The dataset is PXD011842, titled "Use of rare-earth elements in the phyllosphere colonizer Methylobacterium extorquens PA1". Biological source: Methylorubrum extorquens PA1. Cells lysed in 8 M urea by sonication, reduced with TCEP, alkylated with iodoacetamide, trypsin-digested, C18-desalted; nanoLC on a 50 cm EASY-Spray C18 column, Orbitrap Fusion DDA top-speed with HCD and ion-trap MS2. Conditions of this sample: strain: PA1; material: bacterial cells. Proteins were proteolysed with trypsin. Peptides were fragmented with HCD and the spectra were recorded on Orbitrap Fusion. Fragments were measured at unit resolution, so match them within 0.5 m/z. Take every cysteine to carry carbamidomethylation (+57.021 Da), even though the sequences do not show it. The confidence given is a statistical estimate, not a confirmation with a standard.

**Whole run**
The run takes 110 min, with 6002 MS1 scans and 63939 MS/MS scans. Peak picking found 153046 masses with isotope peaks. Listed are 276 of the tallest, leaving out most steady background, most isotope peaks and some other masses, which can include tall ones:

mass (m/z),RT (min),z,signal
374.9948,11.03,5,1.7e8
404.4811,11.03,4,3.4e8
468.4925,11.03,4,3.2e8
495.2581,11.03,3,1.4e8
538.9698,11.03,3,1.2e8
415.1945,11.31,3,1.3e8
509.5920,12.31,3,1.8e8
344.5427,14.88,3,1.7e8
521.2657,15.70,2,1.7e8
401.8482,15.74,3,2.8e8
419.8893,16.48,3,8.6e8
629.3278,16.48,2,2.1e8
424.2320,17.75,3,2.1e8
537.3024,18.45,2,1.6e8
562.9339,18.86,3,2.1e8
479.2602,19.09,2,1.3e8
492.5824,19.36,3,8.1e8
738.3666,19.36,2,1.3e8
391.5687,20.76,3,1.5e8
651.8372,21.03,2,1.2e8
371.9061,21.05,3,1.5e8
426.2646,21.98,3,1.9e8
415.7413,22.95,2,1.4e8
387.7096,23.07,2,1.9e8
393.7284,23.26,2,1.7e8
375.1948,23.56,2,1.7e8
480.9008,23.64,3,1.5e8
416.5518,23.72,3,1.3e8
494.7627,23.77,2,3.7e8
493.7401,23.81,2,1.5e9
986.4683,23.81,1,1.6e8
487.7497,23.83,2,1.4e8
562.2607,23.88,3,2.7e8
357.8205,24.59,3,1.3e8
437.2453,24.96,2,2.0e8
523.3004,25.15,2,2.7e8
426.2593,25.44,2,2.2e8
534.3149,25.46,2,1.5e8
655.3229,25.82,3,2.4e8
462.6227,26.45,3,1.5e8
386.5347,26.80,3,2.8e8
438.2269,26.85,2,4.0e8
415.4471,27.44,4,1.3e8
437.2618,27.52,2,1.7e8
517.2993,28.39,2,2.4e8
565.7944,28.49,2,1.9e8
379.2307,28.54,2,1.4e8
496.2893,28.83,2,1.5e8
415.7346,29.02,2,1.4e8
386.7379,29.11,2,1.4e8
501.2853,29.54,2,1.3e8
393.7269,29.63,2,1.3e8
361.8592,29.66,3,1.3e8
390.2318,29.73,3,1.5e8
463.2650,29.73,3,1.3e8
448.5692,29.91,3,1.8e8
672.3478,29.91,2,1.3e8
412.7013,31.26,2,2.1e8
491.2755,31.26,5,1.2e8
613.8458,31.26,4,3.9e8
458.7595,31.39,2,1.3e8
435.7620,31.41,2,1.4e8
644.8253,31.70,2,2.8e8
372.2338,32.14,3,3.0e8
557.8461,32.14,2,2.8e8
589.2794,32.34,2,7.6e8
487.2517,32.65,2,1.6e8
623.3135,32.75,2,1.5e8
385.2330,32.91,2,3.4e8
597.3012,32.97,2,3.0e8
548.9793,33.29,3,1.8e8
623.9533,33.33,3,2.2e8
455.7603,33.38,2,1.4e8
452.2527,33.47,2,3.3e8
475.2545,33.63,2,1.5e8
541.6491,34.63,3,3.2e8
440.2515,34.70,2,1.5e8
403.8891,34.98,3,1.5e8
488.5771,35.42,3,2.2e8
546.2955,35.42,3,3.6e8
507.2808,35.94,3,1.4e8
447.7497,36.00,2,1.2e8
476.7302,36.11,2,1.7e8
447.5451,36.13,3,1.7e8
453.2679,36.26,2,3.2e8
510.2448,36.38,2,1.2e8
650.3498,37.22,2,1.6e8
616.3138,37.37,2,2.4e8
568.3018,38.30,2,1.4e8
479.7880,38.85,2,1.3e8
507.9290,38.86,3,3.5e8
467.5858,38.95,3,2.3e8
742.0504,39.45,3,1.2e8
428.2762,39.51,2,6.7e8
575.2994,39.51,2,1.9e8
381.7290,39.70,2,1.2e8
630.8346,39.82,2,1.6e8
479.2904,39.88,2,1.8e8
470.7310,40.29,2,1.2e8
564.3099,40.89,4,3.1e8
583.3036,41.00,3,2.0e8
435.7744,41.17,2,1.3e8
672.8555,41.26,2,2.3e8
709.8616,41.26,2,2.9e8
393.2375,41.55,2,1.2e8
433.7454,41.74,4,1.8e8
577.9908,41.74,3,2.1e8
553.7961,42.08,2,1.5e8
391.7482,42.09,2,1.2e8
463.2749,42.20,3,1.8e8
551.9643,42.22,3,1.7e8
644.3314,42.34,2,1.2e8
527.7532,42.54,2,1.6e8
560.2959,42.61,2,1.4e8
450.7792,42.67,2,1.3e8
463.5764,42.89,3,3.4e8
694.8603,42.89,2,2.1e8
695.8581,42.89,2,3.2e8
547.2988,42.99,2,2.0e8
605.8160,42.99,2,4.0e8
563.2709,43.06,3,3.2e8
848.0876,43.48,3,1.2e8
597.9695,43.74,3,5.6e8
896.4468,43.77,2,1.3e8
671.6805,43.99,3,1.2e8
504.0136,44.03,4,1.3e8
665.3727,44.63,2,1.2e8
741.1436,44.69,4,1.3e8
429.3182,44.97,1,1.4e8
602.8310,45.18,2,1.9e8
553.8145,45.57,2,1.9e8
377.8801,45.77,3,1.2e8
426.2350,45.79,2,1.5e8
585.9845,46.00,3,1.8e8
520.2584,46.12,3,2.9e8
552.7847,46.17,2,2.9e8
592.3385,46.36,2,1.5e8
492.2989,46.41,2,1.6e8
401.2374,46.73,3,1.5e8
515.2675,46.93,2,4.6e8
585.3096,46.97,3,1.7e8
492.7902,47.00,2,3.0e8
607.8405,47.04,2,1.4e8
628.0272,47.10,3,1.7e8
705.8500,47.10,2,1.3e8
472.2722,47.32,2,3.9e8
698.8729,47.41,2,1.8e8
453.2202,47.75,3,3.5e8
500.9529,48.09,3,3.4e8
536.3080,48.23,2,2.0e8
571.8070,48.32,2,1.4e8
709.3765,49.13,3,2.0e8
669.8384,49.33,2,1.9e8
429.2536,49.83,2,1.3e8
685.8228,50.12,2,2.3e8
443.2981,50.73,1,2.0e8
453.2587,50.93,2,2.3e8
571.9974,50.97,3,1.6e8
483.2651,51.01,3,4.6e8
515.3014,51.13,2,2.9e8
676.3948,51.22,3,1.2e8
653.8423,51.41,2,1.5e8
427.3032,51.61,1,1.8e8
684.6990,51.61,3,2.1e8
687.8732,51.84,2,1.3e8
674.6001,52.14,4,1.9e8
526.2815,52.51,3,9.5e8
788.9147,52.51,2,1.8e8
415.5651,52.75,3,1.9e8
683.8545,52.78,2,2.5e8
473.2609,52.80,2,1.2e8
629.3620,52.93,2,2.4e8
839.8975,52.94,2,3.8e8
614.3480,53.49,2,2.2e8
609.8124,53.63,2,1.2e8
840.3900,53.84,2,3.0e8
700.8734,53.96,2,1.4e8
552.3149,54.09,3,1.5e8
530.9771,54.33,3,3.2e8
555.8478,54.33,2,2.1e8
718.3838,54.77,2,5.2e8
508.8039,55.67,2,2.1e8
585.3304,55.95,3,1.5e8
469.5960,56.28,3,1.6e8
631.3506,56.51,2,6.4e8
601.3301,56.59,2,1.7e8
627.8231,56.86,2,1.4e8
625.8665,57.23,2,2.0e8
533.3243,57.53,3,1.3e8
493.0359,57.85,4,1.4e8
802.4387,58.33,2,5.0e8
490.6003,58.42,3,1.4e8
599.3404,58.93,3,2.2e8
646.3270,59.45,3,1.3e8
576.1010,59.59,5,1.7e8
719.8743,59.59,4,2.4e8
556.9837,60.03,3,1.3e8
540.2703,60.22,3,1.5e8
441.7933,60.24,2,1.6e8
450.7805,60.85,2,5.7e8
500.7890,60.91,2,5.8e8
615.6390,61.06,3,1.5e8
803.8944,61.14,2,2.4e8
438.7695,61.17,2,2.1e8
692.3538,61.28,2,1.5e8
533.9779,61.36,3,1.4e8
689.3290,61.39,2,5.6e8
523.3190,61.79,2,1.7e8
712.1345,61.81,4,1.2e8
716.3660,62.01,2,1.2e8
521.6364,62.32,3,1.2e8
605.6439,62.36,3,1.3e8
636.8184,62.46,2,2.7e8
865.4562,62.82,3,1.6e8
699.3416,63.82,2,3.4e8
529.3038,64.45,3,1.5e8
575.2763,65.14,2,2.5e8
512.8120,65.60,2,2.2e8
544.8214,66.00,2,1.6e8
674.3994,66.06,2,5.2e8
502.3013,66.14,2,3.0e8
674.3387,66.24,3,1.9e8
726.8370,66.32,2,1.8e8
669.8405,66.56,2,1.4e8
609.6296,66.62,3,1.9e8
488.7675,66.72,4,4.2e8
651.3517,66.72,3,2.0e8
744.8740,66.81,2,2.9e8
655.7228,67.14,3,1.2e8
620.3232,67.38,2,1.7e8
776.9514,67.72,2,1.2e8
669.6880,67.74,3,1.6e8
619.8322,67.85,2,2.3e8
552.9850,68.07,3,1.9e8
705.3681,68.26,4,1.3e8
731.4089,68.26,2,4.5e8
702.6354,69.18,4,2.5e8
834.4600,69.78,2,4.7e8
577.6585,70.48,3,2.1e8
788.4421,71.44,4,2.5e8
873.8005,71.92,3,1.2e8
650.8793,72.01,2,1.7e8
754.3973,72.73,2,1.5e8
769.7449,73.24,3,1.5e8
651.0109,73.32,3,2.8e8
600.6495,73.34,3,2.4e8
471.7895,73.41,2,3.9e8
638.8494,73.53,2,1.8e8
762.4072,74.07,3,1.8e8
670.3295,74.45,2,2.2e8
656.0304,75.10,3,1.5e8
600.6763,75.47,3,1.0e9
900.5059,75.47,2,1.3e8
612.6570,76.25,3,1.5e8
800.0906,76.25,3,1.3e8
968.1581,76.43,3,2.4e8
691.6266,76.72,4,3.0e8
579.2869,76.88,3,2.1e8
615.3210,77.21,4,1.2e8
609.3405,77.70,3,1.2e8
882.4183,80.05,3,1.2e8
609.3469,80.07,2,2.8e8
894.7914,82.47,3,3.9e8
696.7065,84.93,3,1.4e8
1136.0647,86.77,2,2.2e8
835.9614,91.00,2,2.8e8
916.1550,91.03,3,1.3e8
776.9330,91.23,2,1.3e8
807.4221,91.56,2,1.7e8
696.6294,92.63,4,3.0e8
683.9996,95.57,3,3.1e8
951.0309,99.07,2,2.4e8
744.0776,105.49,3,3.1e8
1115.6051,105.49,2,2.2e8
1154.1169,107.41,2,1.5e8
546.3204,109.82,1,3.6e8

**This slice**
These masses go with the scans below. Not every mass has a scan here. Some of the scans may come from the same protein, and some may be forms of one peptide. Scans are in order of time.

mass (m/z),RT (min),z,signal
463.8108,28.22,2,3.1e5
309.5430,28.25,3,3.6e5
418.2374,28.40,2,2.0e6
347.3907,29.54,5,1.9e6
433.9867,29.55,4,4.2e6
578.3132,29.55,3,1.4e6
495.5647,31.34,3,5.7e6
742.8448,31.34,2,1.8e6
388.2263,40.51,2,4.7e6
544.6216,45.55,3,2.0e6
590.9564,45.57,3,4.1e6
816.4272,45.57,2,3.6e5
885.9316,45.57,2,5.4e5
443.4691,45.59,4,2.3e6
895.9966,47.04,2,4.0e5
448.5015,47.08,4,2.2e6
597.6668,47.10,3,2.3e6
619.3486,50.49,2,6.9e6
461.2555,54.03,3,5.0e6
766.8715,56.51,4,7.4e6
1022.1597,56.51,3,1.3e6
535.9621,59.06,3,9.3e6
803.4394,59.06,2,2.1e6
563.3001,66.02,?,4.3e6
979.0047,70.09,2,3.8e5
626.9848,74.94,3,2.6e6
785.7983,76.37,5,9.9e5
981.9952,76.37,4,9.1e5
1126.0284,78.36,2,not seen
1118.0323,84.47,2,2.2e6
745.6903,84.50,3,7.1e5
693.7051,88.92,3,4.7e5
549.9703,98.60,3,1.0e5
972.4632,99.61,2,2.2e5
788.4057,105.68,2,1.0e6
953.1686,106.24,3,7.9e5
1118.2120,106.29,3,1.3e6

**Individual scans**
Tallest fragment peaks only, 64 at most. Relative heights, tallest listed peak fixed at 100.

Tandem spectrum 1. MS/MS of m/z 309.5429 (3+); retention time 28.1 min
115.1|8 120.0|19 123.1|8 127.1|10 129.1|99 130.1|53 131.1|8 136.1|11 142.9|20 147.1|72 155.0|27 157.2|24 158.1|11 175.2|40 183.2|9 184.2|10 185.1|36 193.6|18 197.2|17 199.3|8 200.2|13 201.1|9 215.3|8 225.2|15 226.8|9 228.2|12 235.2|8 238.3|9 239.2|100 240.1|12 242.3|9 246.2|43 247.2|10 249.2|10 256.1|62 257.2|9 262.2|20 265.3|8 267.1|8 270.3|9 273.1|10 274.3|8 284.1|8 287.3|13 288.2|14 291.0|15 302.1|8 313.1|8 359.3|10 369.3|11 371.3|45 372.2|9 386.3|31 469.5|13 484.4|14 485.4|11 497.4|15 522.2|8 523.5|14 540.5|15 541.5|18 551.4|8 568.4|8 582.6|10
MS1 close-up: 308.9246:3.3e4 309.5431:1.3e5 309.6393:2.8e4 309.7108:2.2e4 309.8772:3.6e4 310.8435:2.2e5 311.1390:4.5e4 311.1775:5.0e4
Proposed sequence: VRIQAIVK
Conf.: very likely, 90%
From: DNA gyrase subunit A (gyrA, A0A1P8QMZ6, Methylorubrum extorquens)
Annotated peaks:
147.1 → y1 +K
246.2 → y2 +V
359.3 → y3 +I
256.1 → b2 +VR
369.3 → b3 +I
185.1 → b3(2+)
497.4 → b4 +Q
249.2 → b4(2+)
568.4 → b5 +A
239.2 → b2-NH3
551.4 → b5-NH3
228.2 → a2 or y2-H2O

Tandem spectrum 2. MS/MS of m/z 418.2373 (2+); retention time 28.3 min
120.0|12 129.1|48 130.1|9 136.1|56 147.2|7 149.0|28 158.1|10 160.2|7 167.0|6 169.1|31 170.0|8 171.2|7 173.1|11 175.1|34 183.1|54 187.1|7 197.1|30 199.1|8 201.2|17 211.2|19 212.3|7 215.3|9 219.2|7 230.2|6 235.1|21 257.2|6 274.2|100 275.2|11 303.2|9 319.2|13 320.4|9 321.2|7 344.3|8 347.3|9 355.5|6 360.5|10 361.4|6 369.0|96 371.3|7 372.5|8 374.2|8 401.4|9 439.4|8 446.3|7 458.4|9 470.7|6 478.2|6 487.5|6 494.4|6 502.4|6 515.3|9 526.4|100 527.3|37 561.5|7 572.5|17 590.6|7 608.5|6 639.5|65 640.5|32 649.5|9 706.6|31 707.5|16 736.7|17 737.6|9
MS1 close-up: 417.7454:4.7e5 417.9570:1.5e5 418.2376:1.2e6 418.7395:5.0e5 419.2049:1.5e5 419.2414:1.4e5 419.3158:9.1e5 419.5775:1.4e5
Proposed sequence: VPLSTYR
Conf.: likely, 75%
From: DNA gyrase subunit A (gyrA, A0A1P8QMZ6, Methylorubrum extorquens), if the peptide is right
Annotated peaks:
175.1 → y1 +R
439.4 → y3 +TY
526.4 → y4 +S
639.5 → y5 +L
736.7 → y6 +P
369.0 → y6(2+)
197.1 → b2 +VP
169.1 → a2
136.1 → Y immonium
527.3 → y4+i
640.5 → y5+i
737.6 → y6+i

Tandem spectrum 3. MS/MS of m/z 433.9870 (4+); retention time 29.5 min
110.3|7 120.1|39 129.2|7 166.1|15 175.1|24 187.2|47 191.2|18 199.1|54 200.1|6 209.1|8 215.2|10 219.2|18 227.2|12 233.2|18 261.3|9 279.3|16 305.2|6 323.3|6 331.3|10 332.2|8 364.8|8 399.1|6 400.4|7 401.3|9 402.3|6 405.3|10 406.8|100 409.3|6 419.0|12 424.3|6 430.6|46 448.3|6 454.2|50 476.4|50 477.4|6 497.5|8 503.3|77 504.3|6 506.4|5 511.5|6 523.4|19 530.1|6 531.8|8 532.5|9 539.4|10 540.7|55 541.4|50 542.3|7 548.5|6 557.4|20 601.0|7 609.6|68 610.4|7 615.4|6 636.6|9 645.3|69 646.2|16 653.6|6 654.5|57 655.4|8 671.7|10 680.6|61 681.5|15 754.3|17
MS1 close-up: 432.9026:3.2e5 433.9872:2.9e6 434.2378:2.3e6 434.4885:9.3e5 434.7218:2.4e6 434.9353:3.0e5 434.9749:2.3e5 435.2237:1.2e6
Proposed sequence: ILFAAHESGHLPERR
Conf.: near certain, 99%
From: DNA gyrase subunit A (gyrA, A0A1P8QMZ6, Methylorubrum extorquens)
Annotated peaks:
175.1 → y1 +R
331.3 → y2 +R
166.1 → y2(2+)
557.4 → y4 +PE
279.3 → y4(2+)
476.4 → y8(2+)
609.6 → y10(2+) +HE
406.8 → y10(3+)
645.3 → y11(2+) +A
430.6 → y11(3+)
680.6 → y12(2+) +A
454.2 → y12(3+)
754.3 → y13(2+) +F
503.3 → y13(3+)
227.2 → b2 +IL
532.5 → b10(2+)
209.1 → b2-H2O
523.4 → b10-H2O(2+)
199.1 → a2
540.7 → y9(2+) or y14(3+)
120.1 → F immonium

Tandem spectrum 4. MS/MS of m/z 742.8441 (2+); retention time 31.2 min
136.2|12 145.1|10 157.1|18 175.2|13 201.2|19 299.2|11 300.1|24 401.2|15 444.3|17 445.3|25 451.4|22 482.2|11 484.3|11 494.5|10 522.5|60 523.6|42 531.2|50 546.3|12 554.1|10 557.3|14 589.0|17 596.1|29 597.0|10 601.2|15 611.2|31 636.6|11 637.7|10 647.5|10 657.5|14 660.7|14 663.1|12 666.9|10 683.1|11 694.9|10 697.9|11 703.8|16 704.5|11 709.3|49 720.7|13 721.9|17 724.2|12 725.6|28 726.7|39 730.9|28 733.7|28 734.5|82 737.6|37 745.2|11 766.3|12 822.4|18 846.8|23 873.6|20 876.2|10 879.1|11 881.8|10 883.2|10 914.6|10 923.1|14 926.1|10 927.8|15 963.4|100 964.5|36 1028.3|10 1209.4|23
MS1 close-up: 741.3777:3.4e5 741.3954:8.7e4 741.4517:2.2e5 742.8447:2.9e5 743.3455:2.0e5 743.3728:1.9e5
Proposed sequence: SGMATRDEDFVTR
Conf.: near certain, 98%
From: DNA gyrase subunit A (gyrA, A0A1P8QMZ6, Methylorubrum extorquens)
Annotated peaks:
175.2 → y1 +R
522.5 → y4 +FVT
766.3 → y6 +ED
145.1 → b2 +SG
963.4 → b9
157.1 → y1-H2O
1209.4 → b11 or y10
733.7 → prec-H2O(2+)
964.5 → b9+i

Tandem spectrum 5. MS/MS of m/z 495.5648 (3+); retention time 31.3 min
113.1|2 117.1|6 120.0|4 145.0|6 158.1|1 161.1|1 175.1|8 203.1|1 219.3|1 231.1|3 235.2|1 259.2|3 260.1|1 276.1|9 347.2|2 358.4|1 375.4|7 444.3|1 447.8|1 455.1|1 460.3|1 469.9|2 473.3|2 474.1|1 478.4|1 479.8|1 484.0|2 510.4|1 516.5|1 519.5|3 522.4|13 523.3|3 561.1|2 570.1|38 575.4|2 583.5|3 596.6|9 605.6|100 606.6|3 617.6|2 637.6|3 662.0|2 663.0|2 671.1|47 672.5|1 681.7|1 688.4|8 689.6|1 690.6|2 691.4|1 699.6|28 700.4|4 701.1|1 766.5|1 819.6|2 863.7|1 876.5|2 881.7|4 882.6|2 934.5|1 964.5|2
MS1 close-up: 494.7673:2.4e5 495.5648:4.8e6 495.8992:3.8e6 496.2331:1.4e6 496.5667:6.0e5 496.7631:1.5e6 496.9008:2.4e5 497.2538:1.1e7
The same neutral mass as scan 4, in a different charge state and at about the same time. The peaks in common include that scan's b2, y1 and y4.
Proposed sequence: SGMATRDEDFVTR
Conf.: near certain, 99%
From: DNA gyrase subunit A (gyrA, A0A1P8QMZ6, Methylorubrum extorquens)
Annotated peaks:
175.1 → y1 +R
375.4 → y3 +VT
522.4 → y4 +F
637.6 → y5 +D
519.5 → y8(2+) +RDE
570.1 → y9(2+) +T
671.1 → y11(2+) +MA
699.6 → y12(2+) +G
145.0 → b2 +SG
662.0 → y11-H2O(2+)
473.3 → b9-H2O(2+)
117.1 → a2
276.1 → y2 or b3
596.6 → b11-H2O(2+) or y10-H2O(2+)
605.6 → y10(2+) or b11(2+)
120.0 → F immonium
523.3 → y4+i

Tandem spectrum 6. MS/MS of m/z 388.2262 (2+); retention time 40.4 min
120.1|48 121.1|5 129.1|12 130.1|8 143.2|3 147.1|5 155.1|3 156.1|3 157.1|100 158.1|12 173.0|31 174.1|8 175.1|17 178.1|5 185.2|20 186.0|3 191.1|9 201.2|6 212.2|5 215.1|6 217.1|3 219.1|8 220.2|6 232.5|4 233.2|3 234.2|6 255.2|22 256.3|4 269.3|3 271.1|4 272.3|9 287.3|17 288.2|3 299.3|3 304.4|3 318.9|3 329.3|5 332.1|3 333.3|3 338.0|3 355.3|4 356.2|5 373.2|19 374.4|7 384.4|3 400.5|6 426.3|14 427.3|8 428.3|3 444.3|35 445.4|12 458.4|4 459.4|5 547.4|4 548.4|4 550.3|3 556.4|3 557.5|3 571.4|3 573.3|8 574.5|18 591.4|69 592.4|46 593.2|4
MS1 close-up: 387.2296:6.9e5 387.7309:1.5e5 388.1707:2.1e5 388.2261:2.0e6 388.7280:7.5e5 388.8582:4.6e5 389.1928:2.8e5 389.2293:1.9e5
Proposed sequence: ALFATPR
Conf.: very likely, 85%
From: DNA gyrase subunit A (gyrA, A0A1P8QMZ6, Methylorubrum extorquens)
Annotated peaks:
175.1 → y1 +R
272.3 → y2 +P
373.2 → y3 +T
444.3 → y4 +A
591.4 → y5 +F
185.2 → b2 +AL
332.1 → b3 +F
255.2 → y2-NH3
355.3 → y3-H2O
356.2 → y3-NH3
426.3 → y4-H2O
287.3 → y5-H2O(2+)
157.1 → a2 or y1-H2O
120.1 → F immonium
445.4 → y4+i

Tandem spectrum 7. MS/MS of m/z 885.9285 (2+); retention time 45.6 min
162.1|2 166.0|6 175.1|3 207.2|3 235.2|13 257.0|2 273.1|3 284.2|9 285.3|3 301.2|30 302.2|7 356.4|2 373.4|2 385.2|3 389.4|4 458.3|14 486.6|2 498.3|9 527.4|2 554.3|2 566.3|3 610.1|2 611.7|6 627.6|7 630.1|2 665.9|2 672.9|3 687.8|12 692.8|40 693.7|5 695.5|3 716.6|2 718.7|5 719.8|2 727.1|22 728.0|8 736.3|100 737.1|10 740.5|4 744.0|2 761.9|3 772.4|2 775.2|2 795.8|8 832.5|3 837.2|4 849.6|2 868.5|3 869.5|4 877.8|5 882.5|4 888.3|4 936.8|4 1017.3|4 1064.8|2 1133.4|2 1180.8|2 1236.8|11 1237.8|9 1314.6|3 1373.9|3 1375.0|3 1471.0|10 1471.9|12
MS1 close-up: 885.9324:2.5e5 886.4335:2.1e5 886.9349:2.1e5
Proposed sequence: YHPHGDQSIYDALVR
Conf.: near certain, 99%
From: DNA gyrase subunit A (gyrA, A0A1P8QMZ6, Methylorubrum extorquens)
Annotated peaks:
175.1 → y1 +R
458.3 → y4 +ALV
849.6 → y7 +IYD
936.8 → y8 +S
1064.8 → y9 +Q
1236.8 → y11 +GD
1373.9 → y12 +H
687.8 → y12(2+)
1471.0 → y13 +P
301.2 → b2 +YH
692.8 → b12(2+)
832.5 → y7-NH3
727.1 → y13-H2O(2+)
284.2 → b2-NH3
273.1 → a2
736.3 → y6 or y13(2+)
1237.8 → y11+i

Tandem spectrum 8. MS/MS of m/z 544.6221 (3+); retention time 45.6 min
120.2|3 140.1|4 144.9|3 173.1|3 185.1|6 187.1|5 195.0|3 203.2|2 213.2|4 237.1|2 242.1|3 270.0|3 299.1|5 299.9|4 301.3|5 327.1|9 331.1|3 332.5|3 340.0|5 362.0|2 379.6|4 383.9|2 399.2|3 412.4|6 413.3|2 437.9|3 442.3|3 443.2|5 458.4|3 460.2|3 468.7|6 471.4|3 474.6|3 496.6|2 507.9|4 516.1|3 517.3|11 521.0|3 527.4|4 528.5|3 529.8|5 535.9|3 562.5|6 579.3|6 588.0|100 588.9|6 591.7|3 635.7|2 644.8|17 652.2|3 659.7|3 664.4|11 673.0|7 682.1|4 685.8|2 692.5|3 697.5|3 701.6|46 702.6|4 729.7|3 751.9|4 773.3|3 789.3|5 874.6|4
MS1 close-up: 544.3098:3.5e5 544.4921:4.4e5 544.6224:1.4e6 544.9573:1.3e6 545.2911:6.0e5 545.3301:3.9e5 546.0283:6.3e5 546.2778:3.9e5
Proposed sequence: ETGGLSGRPLFGPSTR
Conf.: near certain, 99%
From: Dihydroorotate dehydrogenase (quinone) (pyrD, A0AAX3WQ63, Methylorubrum extorquens)
Annotated peaks:
460.2 → y4
517.3 → y5 +G
664.4 → y6 +F
874.6 → y8 +PL
588.0 → y11(2+) +SGR
644.8 → y12(2+) +L
701.6 → y14(2+) +GG
327.1 → b4-H2O
120.2 → F immonium

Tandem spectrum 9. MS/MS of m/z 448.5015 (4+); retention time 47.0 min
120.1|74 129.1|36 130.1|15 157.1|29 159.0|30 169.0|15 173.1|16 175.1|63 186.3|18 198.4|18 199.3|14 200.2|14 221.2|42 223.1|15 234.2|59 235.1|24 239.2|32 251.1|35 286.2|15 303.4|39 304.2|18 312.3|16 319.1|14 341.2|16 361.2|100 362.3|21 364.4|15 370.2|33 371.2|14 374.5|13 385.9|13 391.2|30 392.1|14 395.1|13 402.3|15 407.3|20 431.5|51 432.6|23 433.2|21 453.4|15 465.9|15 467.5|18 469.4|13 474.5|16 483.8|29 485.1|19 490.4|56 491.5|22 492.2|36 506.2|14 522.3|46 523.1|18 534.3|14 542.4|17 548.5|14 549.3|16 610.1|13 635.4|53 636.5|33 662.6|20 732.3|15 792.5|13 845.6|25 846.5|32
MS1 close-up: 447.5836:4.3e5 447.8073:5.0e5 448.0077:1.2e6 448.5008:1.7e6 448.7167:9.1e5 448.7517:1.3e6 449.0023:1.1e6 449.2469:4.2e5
Proposed sequence: GKALVNILHLQNEGER
Conf.: near certain, 99%
From: DNA gyrase subunit A (gyrA, A0A1P8QMZ6, Methylorubrum extorquens)
Annotated peaks:
175.1 → y1 +R
361.2 → y3 +GE
732.3 → y6 +QNE
492.2 → y8(2+) +HL
548.5 → y9(2+) +L
129.1 → b3(2+) +GKA
370.2 → b4 +L
469.4 → b5 +V
239.2 → b3-H2O
362.3 → y3+i

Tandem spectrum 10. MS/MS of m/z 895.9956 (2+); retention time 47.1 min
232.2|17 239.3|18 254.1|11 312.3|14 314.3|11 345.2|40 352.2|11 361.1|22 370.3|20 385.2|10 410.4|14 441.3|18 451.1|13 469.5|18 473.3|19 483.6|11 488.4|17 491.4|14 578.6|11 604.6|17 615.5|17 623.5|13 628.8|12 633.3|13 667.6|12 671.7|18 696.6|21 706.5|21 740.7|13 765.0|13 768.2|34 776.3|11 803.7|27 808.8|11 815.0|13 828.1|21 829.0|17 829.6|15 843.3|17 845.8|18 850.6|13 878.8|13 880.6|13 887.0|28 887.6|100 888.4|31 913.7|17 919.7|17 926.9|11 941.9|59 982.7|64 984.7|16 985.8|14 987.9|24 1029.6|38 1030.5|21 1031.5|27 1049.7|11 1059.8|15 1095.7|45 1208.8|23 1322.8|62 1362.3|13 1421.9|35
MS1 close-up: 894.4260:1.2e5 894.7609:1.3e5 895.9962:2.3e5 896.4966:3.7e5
The same neutral mass as scan 9, in a different charge state and at about the same time. Shared peaks include scan 9's b4, b5 and y3.
Proposed sequence: GKALVNILHLQNEGER
Conf.: near certain, 99%
From: DNA gyrase subunit A (gyrA, A0A1P8QMZ6, Methylorubrum extorquens)
Annotated peaks:
361.1 → y3 +GER
604.6 → y5 +NE
845.8 → y7 +LQ
982.7 → y8 +H
1095.7 → y9 +L
1208.8 → y10 +I
1322.8 → y11 +N
1421.9 → y12 +V
768.2 → y13(2+) +L
803.7 → y14(2+) +A
370.3 → b4
469.5 → b5 +V
696.6 → b7 +NI
1059.8 → b10 +LHL
473.3 → y4-NH3
239.3 → b3-H2O
441.3 → a5
887.0 → prec-H2O(2+)

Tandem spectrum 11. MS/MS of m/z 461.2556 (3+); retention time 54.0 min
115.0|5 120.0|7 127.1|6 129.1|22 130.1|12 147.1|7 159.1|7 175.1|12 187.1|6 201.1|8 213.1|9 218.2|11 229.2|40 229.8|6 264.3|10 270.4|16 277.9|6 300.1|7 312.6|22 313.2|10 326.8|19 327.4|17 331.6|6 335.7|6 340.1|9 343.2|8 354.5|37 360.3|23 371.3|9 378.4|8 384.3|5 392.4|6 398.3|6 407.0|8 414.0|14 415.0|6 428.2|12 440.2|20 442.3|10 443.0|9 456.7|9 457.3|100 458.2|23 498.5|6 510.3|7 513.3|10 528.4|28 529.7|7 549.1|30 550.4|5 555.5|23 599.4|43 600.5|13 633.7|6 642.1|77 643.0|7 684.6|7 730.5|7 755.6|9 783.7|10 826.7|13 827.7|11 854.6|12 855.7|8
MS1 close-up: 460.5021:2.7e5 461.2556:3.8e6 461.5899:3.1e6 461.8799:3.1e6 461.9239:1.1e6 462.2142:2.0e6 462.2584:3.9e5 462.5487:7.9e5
Proposed sequence: VWRLPMAAPNAR
Conf.: near certain, 99%
From: DNA gyrase subunit A (gyrA, A0A1P8QMZ6, Methylorubrum extorquens)
Annotated peaks:
175.1 → y1 +R
360.3 → y3 +NA
457.3 → y4 +P
528.4 → y5 +A
599.4 → y6 +A
730.5 → y7 +M
549.1 → y10(2+) +RLP
642.1 → y11(2+) +W
442.3 → b3 +VWR
555.5 → b4 +L
326.8 → b5(2+) +P
783.7 → b6 +M
392.4 → b6(2+)
854.6 → b7 +A
428.2 → b7(2+)
343.2 → y3-NH3
229.2 → y4(2+) or y2-NH3
159.1 → W immonium
458.2 → y4+i
600.5 → y6+i
855.7 → b7+i

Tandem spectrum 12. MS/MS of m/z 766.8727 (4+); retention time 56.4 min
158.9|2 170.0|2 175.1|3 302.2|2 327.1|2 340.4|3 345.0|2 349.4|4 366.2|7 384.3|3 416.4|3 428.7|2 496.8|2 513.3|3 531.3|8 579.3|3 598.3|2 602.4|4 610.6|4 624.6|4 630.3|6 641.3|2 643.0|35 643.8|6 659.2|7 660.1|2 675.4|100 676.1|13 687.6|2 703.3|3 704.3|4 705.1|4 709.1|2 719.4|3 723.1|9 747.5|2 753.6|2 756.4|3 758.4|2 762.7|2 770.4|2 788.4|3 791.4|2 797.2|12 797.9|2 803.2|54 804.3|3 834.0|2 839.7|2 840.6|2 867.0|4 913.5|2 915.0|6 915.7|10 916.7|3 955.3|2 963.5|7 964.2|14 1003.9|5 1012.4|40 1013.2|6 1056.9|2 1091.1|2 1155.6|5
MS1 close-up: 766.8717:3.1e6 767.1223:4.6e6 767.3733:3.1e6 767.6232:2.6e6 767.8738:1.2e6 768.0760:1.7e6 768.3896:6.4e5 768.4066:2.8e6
Proposed sequence: ADDNDQPGAGTPPPATDIKPVSITDEMRR
Conf.: near certain, 99%
From: DNA gyrase subunit A (gyrA, A0A1P8QMZ6, Methylorubrum extorquens)
Annotated peaks:
175.1 → y1 +R
602.4 → y10(2+)
723.1 → y12(2+) +IK
915.0 → y16(2+)
963.5 → y17(2+) +P
643.0 → y17(3+)
1012.4 → y18(2+) +P
675.4 → y18(3+)
803.2 → y23(3+)
531.3 → b5
659.2 → b6 +Q
756.4 → b7 +P
797.2 → y23-H2O(3+) or y23-NH3(3+)
660.1 → b6+i

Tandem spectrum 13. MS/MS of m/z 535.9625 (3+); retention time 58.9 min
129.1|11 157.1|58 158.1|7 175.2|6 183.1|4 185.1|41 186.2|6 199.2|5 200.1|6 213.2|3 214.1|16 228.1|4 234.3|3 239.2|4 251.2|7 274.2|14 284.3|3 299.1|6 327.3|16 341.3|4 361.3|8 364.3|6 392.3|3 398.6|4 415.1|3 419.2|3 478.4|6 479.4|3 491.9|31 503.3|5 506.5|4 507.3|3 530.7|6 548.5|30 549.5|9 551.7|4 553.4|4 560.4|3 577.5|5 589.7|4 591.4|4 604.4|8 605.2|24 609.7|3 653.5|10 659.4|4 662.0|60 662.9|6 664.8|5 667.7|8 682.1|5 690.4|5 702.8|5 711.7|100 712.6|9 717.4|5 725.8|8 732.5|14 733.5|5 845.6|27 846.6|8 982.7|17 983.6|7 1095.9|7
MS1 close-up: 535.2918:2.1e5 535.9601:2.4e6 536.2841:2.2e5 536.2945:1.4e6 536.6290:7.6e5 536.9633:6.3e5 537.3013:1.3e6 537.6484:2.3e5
Compared with scan 10, the neutral mass is about 185.11 Da lighter. The peaks in common include scan 10's y3, y5, y7, y8 and y9. Shifted by that mass: that scan's b4 to 185.1 (b2 here), b5 to 284.3 (b3 here).
Proposed sequence: ALVNILHLQNEGER
Conf.: near certain, 99%
From: DNA gyrase subunit A (gyrA, A0A1P8QMZ6, Methylorubrum extorquens)
Annotated peaks:
175.2 → y1 +R
361.3 → y3 +GE
604.4 → y5 +NE
732.5 → y6 +Q
845.6 → y7 +L
982.7 → y8 +H
491.9 → y8(2+)
1095.9 → y9 +L
548.5 → y9(2+)
605.2 → y10(2+) +I
662.0 → y11(2+) +N
711.7 → y12(2+) +V
185.1 → b2 +AL
284.3 → b3 +V
157.1 → a2 or y1-H2O
733.5 → y6+i
846.6 → y7+i
983.6 → y8+i

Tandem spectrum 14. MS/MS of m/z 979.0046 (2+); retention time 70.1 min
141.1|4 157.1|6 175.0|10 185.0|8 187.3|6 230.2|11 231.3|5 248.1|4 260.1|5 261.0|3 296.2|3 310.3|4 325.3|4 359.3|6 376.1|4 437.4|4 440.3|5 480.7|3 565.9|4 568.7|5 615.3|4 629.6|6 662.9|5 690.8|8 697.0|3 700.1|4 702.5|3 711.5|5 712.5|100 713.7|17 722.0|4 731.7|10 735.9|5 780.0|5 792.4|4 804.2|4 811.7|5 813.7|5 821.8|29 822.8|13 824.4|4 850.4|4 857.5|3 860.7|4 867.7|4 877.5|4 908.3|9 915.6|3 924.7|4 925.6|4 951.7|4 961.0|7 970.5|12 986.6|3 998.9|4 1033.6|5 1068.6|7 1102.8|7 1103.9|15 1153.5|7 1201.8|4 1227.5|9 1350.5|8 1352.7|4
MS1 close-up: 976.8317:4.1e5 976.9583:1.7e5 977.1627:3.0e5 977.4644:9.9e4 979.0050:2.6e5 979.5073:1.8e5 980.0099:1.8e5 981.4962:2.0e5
Proposed sequence: ALSAGSGPDGGYLVPPTIER
Conf.: very likely, 90%
From: Phage major capsid protein (KEC54_08325, A0AAX3WIW1, Methylorubrum extorquens)
Annotated peaks:
175.0 → y1 +R
615.3 → y5
712.5 → y6 +P
811.7 → y7 +V
924.7 → y8 +L
1201.8 → y11 +GGY
735.9 → y14(2+) +GPD
185.0 → b2 +AL
1033.6 → b12
325.3 → b4-H2O
1227.5 → b14-H2O
713.7 → y6+i

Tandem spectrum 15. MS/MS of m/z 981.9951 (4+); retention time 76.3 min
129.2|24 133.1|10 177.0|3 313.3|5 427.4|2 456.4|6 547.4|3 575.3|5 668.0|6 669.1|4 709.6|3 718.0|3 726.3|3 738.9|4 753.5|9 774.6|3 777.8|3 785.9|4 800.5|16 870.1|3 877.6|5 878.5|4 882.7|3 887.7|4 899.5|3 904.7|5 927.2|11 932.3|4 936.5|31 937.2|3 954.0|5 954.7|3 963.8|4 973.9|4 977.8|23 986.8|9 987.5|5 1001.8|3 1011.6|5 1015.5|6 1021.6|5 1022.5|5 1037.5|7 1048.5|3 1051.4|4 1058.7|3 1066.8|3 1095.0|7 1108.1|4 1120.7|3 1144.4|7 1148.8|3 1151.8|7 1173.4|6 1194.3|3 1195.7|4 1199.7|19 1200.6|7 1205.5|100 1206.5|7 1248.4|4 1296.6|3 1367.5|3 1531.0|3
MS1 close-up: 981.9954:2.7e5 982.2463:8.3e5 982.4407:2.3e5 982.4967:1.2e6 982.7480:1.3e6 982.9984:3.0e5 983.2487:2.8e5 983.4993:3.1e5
Proposed sequence: LAKPASALLSDIDKNTVDFQANYDGEHEEPTVLPAR
Conf.: very likely, 90%
From: DNA gyrase subunit A (gyrA, A0A1P8QMZ6, Methylorubrum extorquens)
Annotated peaks:
456.4 → y4
753.5 → y7 +PTV
882.7 → y8 +E
1011.6 → y9 +E
1148.8 → y10 +H
899.5 → y16(2+)
1531.0 → y27(2+)
313.3 → b3 +LAK
927.2 → b18(2+)
977.8 → prec-H2O(4+)

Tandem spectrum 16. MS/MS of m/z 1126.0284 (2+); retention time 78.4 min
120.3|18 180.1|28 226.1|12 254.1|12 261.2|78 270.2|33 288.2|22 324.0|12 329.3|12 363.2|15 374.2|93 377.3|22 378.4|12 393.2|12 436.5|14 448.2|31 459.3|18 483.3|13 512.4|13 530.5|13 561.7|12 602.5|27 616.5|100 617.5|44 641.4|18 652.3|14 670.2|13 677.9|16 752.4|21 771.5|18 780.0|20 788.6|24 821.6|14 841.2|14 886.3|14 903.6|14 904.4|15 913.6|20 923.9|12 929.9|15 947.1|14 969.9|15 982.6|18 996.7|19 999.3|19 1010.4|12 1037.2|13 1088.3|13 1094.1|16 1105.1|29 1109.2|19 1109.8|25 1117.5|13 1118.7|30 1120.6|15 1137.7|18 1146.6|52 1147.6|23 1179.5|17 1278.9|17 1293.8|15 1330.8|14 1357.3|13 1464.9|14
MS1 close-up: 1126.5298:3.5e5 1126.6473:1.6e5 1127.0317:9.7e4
Proposed sequence: LM(+15.99)LIDGQGNFGSVDGDPAAAMR
Conf.: near certain, 99%
From: DNA gyrase subunit A (gyrA, A0A1P8QMZ6, Methylorubrum extorquens)
Annotated peaks:
377.3 → y3 +AMR
448.2 → y4 +A
616.5 → y6 +PA
788.6 → y8 +GD
903.6 → y9 +D
1146.6 → y12 +GSV
1293.8 → y13 +F
1464.9 → y15 +GN
261.2 → b2 +LM(+15.99)
374.2 → b3 +L
602.5 → b5 +ID
288.2 → y2-H2O
771.5 → y8-NH3
641.4 → b6-H2O
1330.8 → b13-H2O
459.3 → a4
120.3 → F immonium
617.5 → y6+i
1147.6 → y12+i

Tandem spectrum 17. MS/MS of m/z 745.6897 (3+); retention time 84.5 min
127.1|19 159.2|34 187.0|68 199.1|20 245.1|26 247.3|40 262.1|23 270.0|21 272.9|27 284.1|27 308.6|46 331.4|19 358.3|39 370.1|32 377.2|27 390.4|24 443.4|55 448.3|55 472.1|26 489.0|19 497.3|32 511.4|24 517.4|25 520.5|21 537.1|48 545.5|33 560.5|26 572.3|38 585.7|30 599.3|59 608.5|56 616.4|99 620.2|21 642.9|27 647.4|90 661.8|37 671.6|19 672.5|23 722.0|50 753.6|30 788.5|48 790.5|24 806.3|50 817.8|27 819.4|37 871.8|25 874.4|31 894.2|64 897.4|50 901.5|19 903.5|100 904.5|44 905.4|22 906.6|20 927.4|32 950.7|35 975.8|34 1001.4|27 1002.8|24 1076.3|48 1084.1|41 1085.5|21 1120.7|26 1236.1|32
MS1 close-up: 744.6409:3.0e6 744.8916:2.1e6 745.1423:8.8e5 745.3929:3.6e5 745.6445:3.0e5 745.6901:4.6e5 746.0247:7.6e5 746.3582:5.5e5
Compared with scan 16, this peptide measures about 15.99 Da lighter. The peaks in common include that scan's y3, y4, y6, y8 and y9. Moved by the same mass: that scan's b2 to 245.1, b3 to 358.3.
Proposed sequence: LMLIDGQGNFGSVDGDPAAAMR
Conf.: near certain, 99%
From: DNA gyrase subunit A (gyrA, A0A1P8QMZ6, Methylorubrum extorquens)
Annotated peaks:
377.2 → y3 +AMR
448.3 → y4 +A
616.4 → y6 +PA
788.5 → y8 +GD
903.5 → y9 +D
545.5 → y11(2+) +SV
647.4 → y13(2+) +FG
245.1 → b2 +LM
358.3 → b3 +L
608.5 → b12-H2O(2+)
904.5 → y9+i

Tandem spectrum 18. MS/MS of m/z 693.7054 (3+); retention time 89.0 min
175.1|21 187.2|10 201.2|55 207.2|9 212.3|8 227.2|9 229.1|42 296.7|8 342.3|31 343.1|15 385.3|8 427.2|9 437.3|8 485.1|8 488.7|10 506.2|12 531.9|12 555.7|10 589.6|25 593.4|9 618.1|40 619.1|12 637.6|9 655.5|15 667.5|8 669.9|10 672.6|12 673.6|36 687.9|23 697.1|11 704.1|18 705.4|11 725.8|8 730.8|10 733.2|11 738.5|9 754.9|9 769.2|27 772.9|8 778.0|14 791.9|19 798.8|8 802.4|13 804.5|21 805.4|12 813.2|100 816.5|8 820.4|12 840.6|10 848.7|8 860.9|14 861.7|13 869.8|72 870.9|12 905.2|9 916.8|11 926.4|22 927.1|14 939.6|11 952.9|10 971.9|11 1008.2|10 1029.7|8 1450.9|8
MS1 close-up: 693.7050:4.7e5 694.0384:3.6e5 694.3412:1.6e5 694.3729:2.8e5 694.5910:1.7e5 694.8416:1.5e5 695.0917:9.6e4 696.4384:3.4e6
Proposed sequence: DLLLAFNDFREEVVSRR
Conf.: near certain, 99%
From: DNA gyrase subunit A (gyrA, A0A1P8QMZ6, Methylorubrum extorquens)
Annotated peaks:
175.1 → y1 +R
589.6 → y9(2+)
704.1 → y11(2+) +ND
813.2 → y13(2+) +AF
869.8 → y14(2+) +L
926.4 → y15(2+) +L
618.1 → y15(3+)
229.1 → b2 +DL
342.3 → b3 +L
673.6 → b6 +LAF
952.9 → b16(2+)
437.3 → b4-H2O
772.9 → b13-H2O(2+)
201.2 → a2
655.5 → b6-H2O or y16(3+)
687.9 → prec-H2O(3+)

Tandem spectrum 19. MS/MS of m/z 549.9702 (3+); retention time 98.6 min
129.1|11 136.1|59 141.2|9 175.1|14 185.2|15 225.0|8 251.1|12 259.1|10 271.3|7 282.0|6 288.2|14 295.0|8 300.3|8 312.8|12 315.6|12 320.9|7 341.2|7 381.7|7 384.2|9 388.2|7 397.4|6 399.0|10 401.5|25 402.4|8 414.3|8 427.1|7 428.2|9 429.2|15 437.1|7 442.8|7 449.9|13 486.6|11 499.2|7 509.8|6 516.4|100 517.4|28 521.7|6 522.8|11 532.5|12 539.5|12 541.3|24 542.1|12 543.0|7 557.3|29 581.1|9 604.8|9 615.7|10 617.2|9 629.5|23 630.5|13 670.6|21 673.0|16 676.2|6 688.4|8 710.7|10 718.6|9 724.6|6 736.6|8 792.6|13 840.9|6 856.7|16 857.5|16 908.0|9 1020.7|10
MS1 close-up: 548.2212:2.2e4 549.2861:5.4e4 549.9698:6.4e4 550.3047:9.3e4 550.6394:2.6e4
Proposed sequence: KLADEIADYLDILR
Conf.: near certain, 99%
From: DNA gyrase subunit A (gyrA, A0A1P8QMZ6, Methylorubrum extorquens)
Annotated peaks:
175.1 → y1 +R
288.2 → y2 +L
401.5 → y3 +I
516.4 → y4 +D
629.5 → y5 +L
315.6 → y5(2+)
792.6 → y6 +Y
428.2 → b4
557.3 → b5 +E
670.6 → b6 +I
856.7 → b8 +AD
271.3 → y2-NH3
136.1 → Y immonium
402.4 → y3+i
517.4 → y4+i
630.5 → y5+i

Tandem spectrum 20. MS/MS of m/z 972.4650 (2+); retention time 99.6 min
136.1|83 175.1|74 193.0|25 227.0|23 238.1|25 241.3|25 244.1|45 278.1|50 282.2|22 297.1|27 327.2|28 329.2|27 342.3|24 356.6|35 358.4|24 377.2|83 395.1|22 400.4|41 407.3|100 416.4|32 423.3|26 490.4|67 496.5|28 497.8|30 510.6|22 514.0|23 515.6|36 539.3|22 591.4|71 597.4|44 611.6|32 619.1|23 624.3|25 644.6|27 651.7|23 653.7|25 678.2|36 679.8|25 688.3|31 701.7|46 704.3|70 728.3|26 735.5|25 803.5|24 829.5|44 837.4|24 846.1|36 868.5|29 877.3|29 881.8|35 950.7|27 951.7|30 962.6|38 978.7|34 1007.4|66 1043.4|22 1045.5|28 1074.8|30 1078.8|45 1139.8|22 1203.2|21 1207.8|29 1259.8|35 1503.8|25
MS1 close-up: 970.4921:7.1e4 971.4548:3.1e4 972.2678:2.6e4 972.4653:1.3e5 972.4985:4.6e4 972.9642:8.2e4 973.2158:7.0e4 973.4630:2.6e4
Proposed sequence: YNEMGAAEQFVLTLSDR
Conf.: near certain, 99%
From: DNA gyrase subunit A (gyrA, A0A1P8QMZ6, Methylorubrum extorquens)
Annotated peaks:
175.1 → y1 +R
377.2 → y3 +SD
490.4 → y4 +L
591.4 → y5 +T
704.3 → y6 +L
803.5 → y7 +V
950.7 → y8 +F
1078.8 → y9 +Q
1207.8 → y10 +E
278.1 → b2 +YN
407.3 → b3 +E

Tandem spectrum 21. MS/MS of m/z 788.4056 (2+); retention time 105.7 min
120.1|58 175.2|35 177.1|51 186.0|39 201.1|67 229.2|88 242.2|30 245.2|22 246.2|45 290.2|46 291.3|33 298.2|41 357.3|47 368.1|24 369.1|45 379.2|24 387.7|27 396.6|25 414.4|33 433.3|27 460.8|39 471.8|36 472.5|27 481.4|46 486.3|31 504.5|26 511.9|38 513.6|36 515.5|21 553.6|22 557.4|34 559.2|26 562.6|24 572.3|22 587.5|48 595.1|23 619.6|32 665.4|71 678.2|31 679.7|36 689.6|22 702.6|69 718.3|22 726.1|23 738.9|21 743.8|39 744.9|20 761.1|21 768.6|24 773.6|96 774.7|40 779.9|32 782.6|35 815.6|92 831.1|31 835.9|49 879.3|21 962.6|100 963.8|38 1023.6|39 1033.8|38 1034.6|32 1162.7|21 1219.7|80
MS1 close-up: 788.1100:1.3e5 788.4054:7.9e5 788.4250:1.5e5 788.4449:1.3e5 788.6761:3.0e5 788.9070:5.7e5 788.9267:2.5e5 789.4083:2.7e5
Proposed sequence: DLQGEAFLDDLLAR
Conf.: near certain, 99%
From: Dihydroorotate dehydrogenase (quinone) (pyrD, A0AAX3WQ63, Methylorubrum extorquens)
Annotated peaks:
175.2 → y1 +R
246.2 → y2 +A
472.5 → y4 +LL
587.5 → y5 +D
702.6 → y6 +D
815.6 → y7 +L
962.6 → y8 +F
1033.8 → y9 +A
1162.7 → y10 +E
1219.7 → y11 +G
229.2 → b2 +DL
357.3 → b3 +Q
414.4 → b4 +G
120.1 → F immonium
963.8 → y8+i
1034.6 → y9+i

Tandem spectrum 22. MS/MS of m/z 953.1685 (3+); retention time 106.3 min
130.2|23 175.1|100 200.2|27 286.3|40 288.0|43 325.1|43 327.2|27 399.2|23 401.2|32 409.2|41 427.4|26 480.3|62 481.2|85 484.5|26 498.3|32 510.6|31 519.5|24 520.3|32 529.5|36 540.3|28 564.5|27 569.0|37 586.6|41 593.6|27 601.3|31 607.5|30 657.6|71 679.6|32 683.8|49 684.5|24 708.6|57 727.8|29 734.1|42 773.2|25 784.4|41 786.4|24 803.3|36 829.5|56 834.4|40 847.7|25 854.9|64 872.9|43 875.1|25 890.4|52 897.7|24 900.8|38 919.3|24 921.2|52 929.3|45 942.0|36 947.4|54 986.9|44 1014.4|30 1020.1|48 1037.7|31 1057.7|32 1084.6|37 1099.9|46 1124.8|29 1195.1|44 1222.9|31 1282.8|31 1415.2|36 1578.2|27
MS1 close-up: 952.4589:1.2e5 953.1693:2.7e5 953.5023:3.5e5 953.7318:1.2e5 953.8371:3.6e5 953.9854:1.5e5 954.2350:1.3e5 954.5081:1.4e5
Proposed sequence: NGNLVASFPVEASDQIMLVTNAGQLIR
Conf.: near certain, 99%
From: DNA gyrase subunit A (gyrA, A0A1P8QMZ6, Methylorubrum extorquens)
Annotated peaks:
175.1 → y1 +R
529.5 → y4 +QLI
586.6 → y5 +G
657.6 → y6 +A
872.9 → y8 +TN
1084.6 → y10 +LV
286.3 → b3 +NGN
399.2 → b4 +L
200.2 → b4(2+)
498.3 → b5 +V
786.4 → y14(2+) or b8-NH3
947.4 → prec-H2O(3+)

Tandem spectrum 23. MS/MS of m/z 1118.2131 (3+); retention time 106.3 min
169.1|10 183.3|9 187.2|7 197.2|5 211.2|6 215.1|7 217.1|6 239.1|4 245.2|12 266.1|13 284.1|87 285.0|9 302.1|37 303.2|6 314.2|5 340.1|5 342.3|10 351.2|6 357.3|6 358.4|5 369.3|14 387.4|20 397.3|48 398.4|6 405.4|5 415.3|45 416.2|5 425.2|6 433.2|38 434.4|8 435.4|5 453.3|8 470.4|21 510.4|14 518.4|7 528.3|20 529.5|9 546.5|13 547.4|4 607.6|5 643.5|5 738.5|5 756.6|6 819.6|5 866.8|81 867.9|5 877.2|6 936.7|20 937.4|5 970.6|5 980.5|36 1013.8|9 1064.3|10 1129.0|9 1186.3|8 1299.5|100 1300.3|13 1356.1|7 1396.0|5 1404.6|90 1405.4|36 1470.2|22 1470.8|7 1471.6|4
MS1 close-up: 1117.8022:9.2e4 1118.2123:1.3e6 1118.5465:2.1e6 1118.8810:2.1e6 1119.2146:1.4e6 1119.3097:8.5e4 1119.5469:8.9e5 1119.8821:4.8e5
Proposed sequence: ISTIMPLPEDETSWDTLDVMFATASGNVRR
Conf.: very likely, 90%
From: DNA gyrase subunit A (gyrA, A0A1P8QMZ6, Methylorubrum extorquens)
Annotated peaks:
819.6 → y15(2+)
877.2 → y16(2+) +D
1064.3 → y19(2+) +TSW
1186.3 → y21(2+) +DE
1299.5 → y23(2+) +PE
866.8 → y23(3+)
1404.6 → y25(2+) +PL
936.7 → y25(3+)
980.5 → y26(3+) +M
302.1 → b3 +IST
415.3 → b4 +I
546.5 → b5 +M
643.5 → b6 +P
756.6 → b7 +L
314.2 → y2-NH3
284.1 → b3-H2O
397.3 → b4-H2O
528.3 → b5-H2O
738.5 → b7-H2O
387.4 → a4
1013.8 → y18(2+) or b18-H2O(2+)
1129.0 → y20(2+) or b20-H2O(2+)
398.4 → b4-H2O+i
416.2 → b4+i
529.5 → b5-H2O+i
547.4 → b5+i

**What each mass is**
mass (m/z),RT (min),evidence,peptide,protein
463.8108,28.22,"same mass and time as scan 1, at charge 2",VRIQAIVK,gyrA
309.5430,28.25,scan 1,VRIQAIVK,gyrA
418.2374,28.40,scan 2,VPLSTYR (uncertain),"gyrA, if the peptide is right"
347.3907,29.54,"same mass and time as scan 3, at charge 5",ILFAAHESGHLPERR,gyrA
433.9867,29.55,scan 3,ILFAAHESGHLPERR,gyrA
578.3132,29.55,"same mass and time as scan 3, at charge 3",ILFAAHESGHLPERR,gyrA
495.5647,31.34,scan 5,SGMATRDEDFVTR,gyrA
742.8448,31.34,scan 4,SGMATRDEDFVTR,gyrA
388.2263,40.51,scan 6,ALFATPR,gyrA
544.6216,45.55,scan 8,ETGGLSGRPLFGPSTR,pyrD
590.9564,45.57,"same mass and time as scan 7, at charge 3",YHPHGDQSIYDALVR,gyrA
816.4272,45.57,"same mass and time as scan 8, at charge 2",ETGGLSGRPLFGPSTR,pyrD
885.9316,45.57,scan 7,YHPHGDQSIYDALVR,gyrA
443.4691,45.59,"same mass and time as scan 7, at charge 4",YHPHGDQSIYDALVR,gyrA
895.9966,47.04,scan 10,GKALVNILHLQNEGER,gyrA
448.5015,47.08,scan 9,GKALVNILHLQNEGER,gyrA
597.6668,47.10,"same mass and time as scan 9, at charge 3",GKALVNILHLQNEGER,gyrA
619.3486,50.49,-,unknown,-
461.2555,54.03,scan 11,VWRLPMAAPNAR,gyrA
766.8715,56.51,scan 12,ADDNDQPGAGTPPPATDIKPVSITDEMRR,gyrA
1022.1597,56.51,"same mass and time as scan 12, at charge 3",ADDNDQPGAGTPPPATDIKPVSITDEMRR,gyrA
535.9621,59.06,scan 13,ALVNILHLQNEGER,gyrA
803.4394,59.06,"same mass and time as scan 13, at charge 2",ALVNILHLQNEGER,gyrA
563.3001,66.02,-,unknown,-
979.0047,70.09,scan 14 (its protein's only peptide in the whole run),ALSAGSGPDGGYLVPPTIER,Phage major capsid protein (A0AAX3WIW1) (rests on one peptide)
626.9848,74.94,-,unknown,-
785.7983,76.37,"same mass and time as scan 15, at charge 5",LAKPASALLSDIDKNTVDFQANYDGEHEEPTVLPAR,gyrA
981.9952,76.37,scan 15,LAKPASALLSDIDKNTVDFQANYDGEHEEPTVLPAR,gyrA
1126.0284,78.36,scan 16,LM(+15.99)LIDGQGNFGSVDGDPAAAMR,gyrA
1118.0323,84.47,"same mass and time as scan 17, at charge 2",LMLIDGQGNFGSVDGDPAAAMR,gyrA
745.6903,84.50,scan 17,LMLIDGQGNFGSVDGDPAAAMR,gyrA
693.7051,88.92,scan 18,DLLLAFNDFREEVVSRR,gyrA
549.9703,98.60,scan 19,KLADEIADYLDILR,gyrA
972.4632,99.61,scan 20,YNEMGAAEQFVLTLSDR,gyrA
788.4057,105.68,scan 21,DLQGEAFLDDLLAR,pyrD
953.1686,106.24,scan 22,NGNLVASFPVEASDQIMLVTNAGQLIR,gyrA
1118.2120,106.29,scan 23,ISTIMPLPEDETSWDTLDVMFATASGNVRR,gyrA

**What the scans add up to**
- Scans 1, 3, 4, 5, 6, 7, 9, 10, 11, 12, 13, 15, 16, 17, 18, 19, 20, 22 and 23: 16 peptides of DNA gyrase subunit A (gyrA, A0A1P8QMZ6, Methylorubrum extorquens). These scans cover residues 2-30, 59-73, 88-102, 111-132, 138-173, 359-375, 482-495, 498-505, 513-519, 570-582, 606-663, 793-809 and 839-865 of its 911 residues. Scan 2 may belong here too.
- Scans 8 and 21: 2 peptides of Dihydroorotate dehydrogenase (quinone) (pyrD, A0AAX3WQ63, Methylorubrum extorquens). These scans cover residues 181-194 and 257-272 of its 358 residues.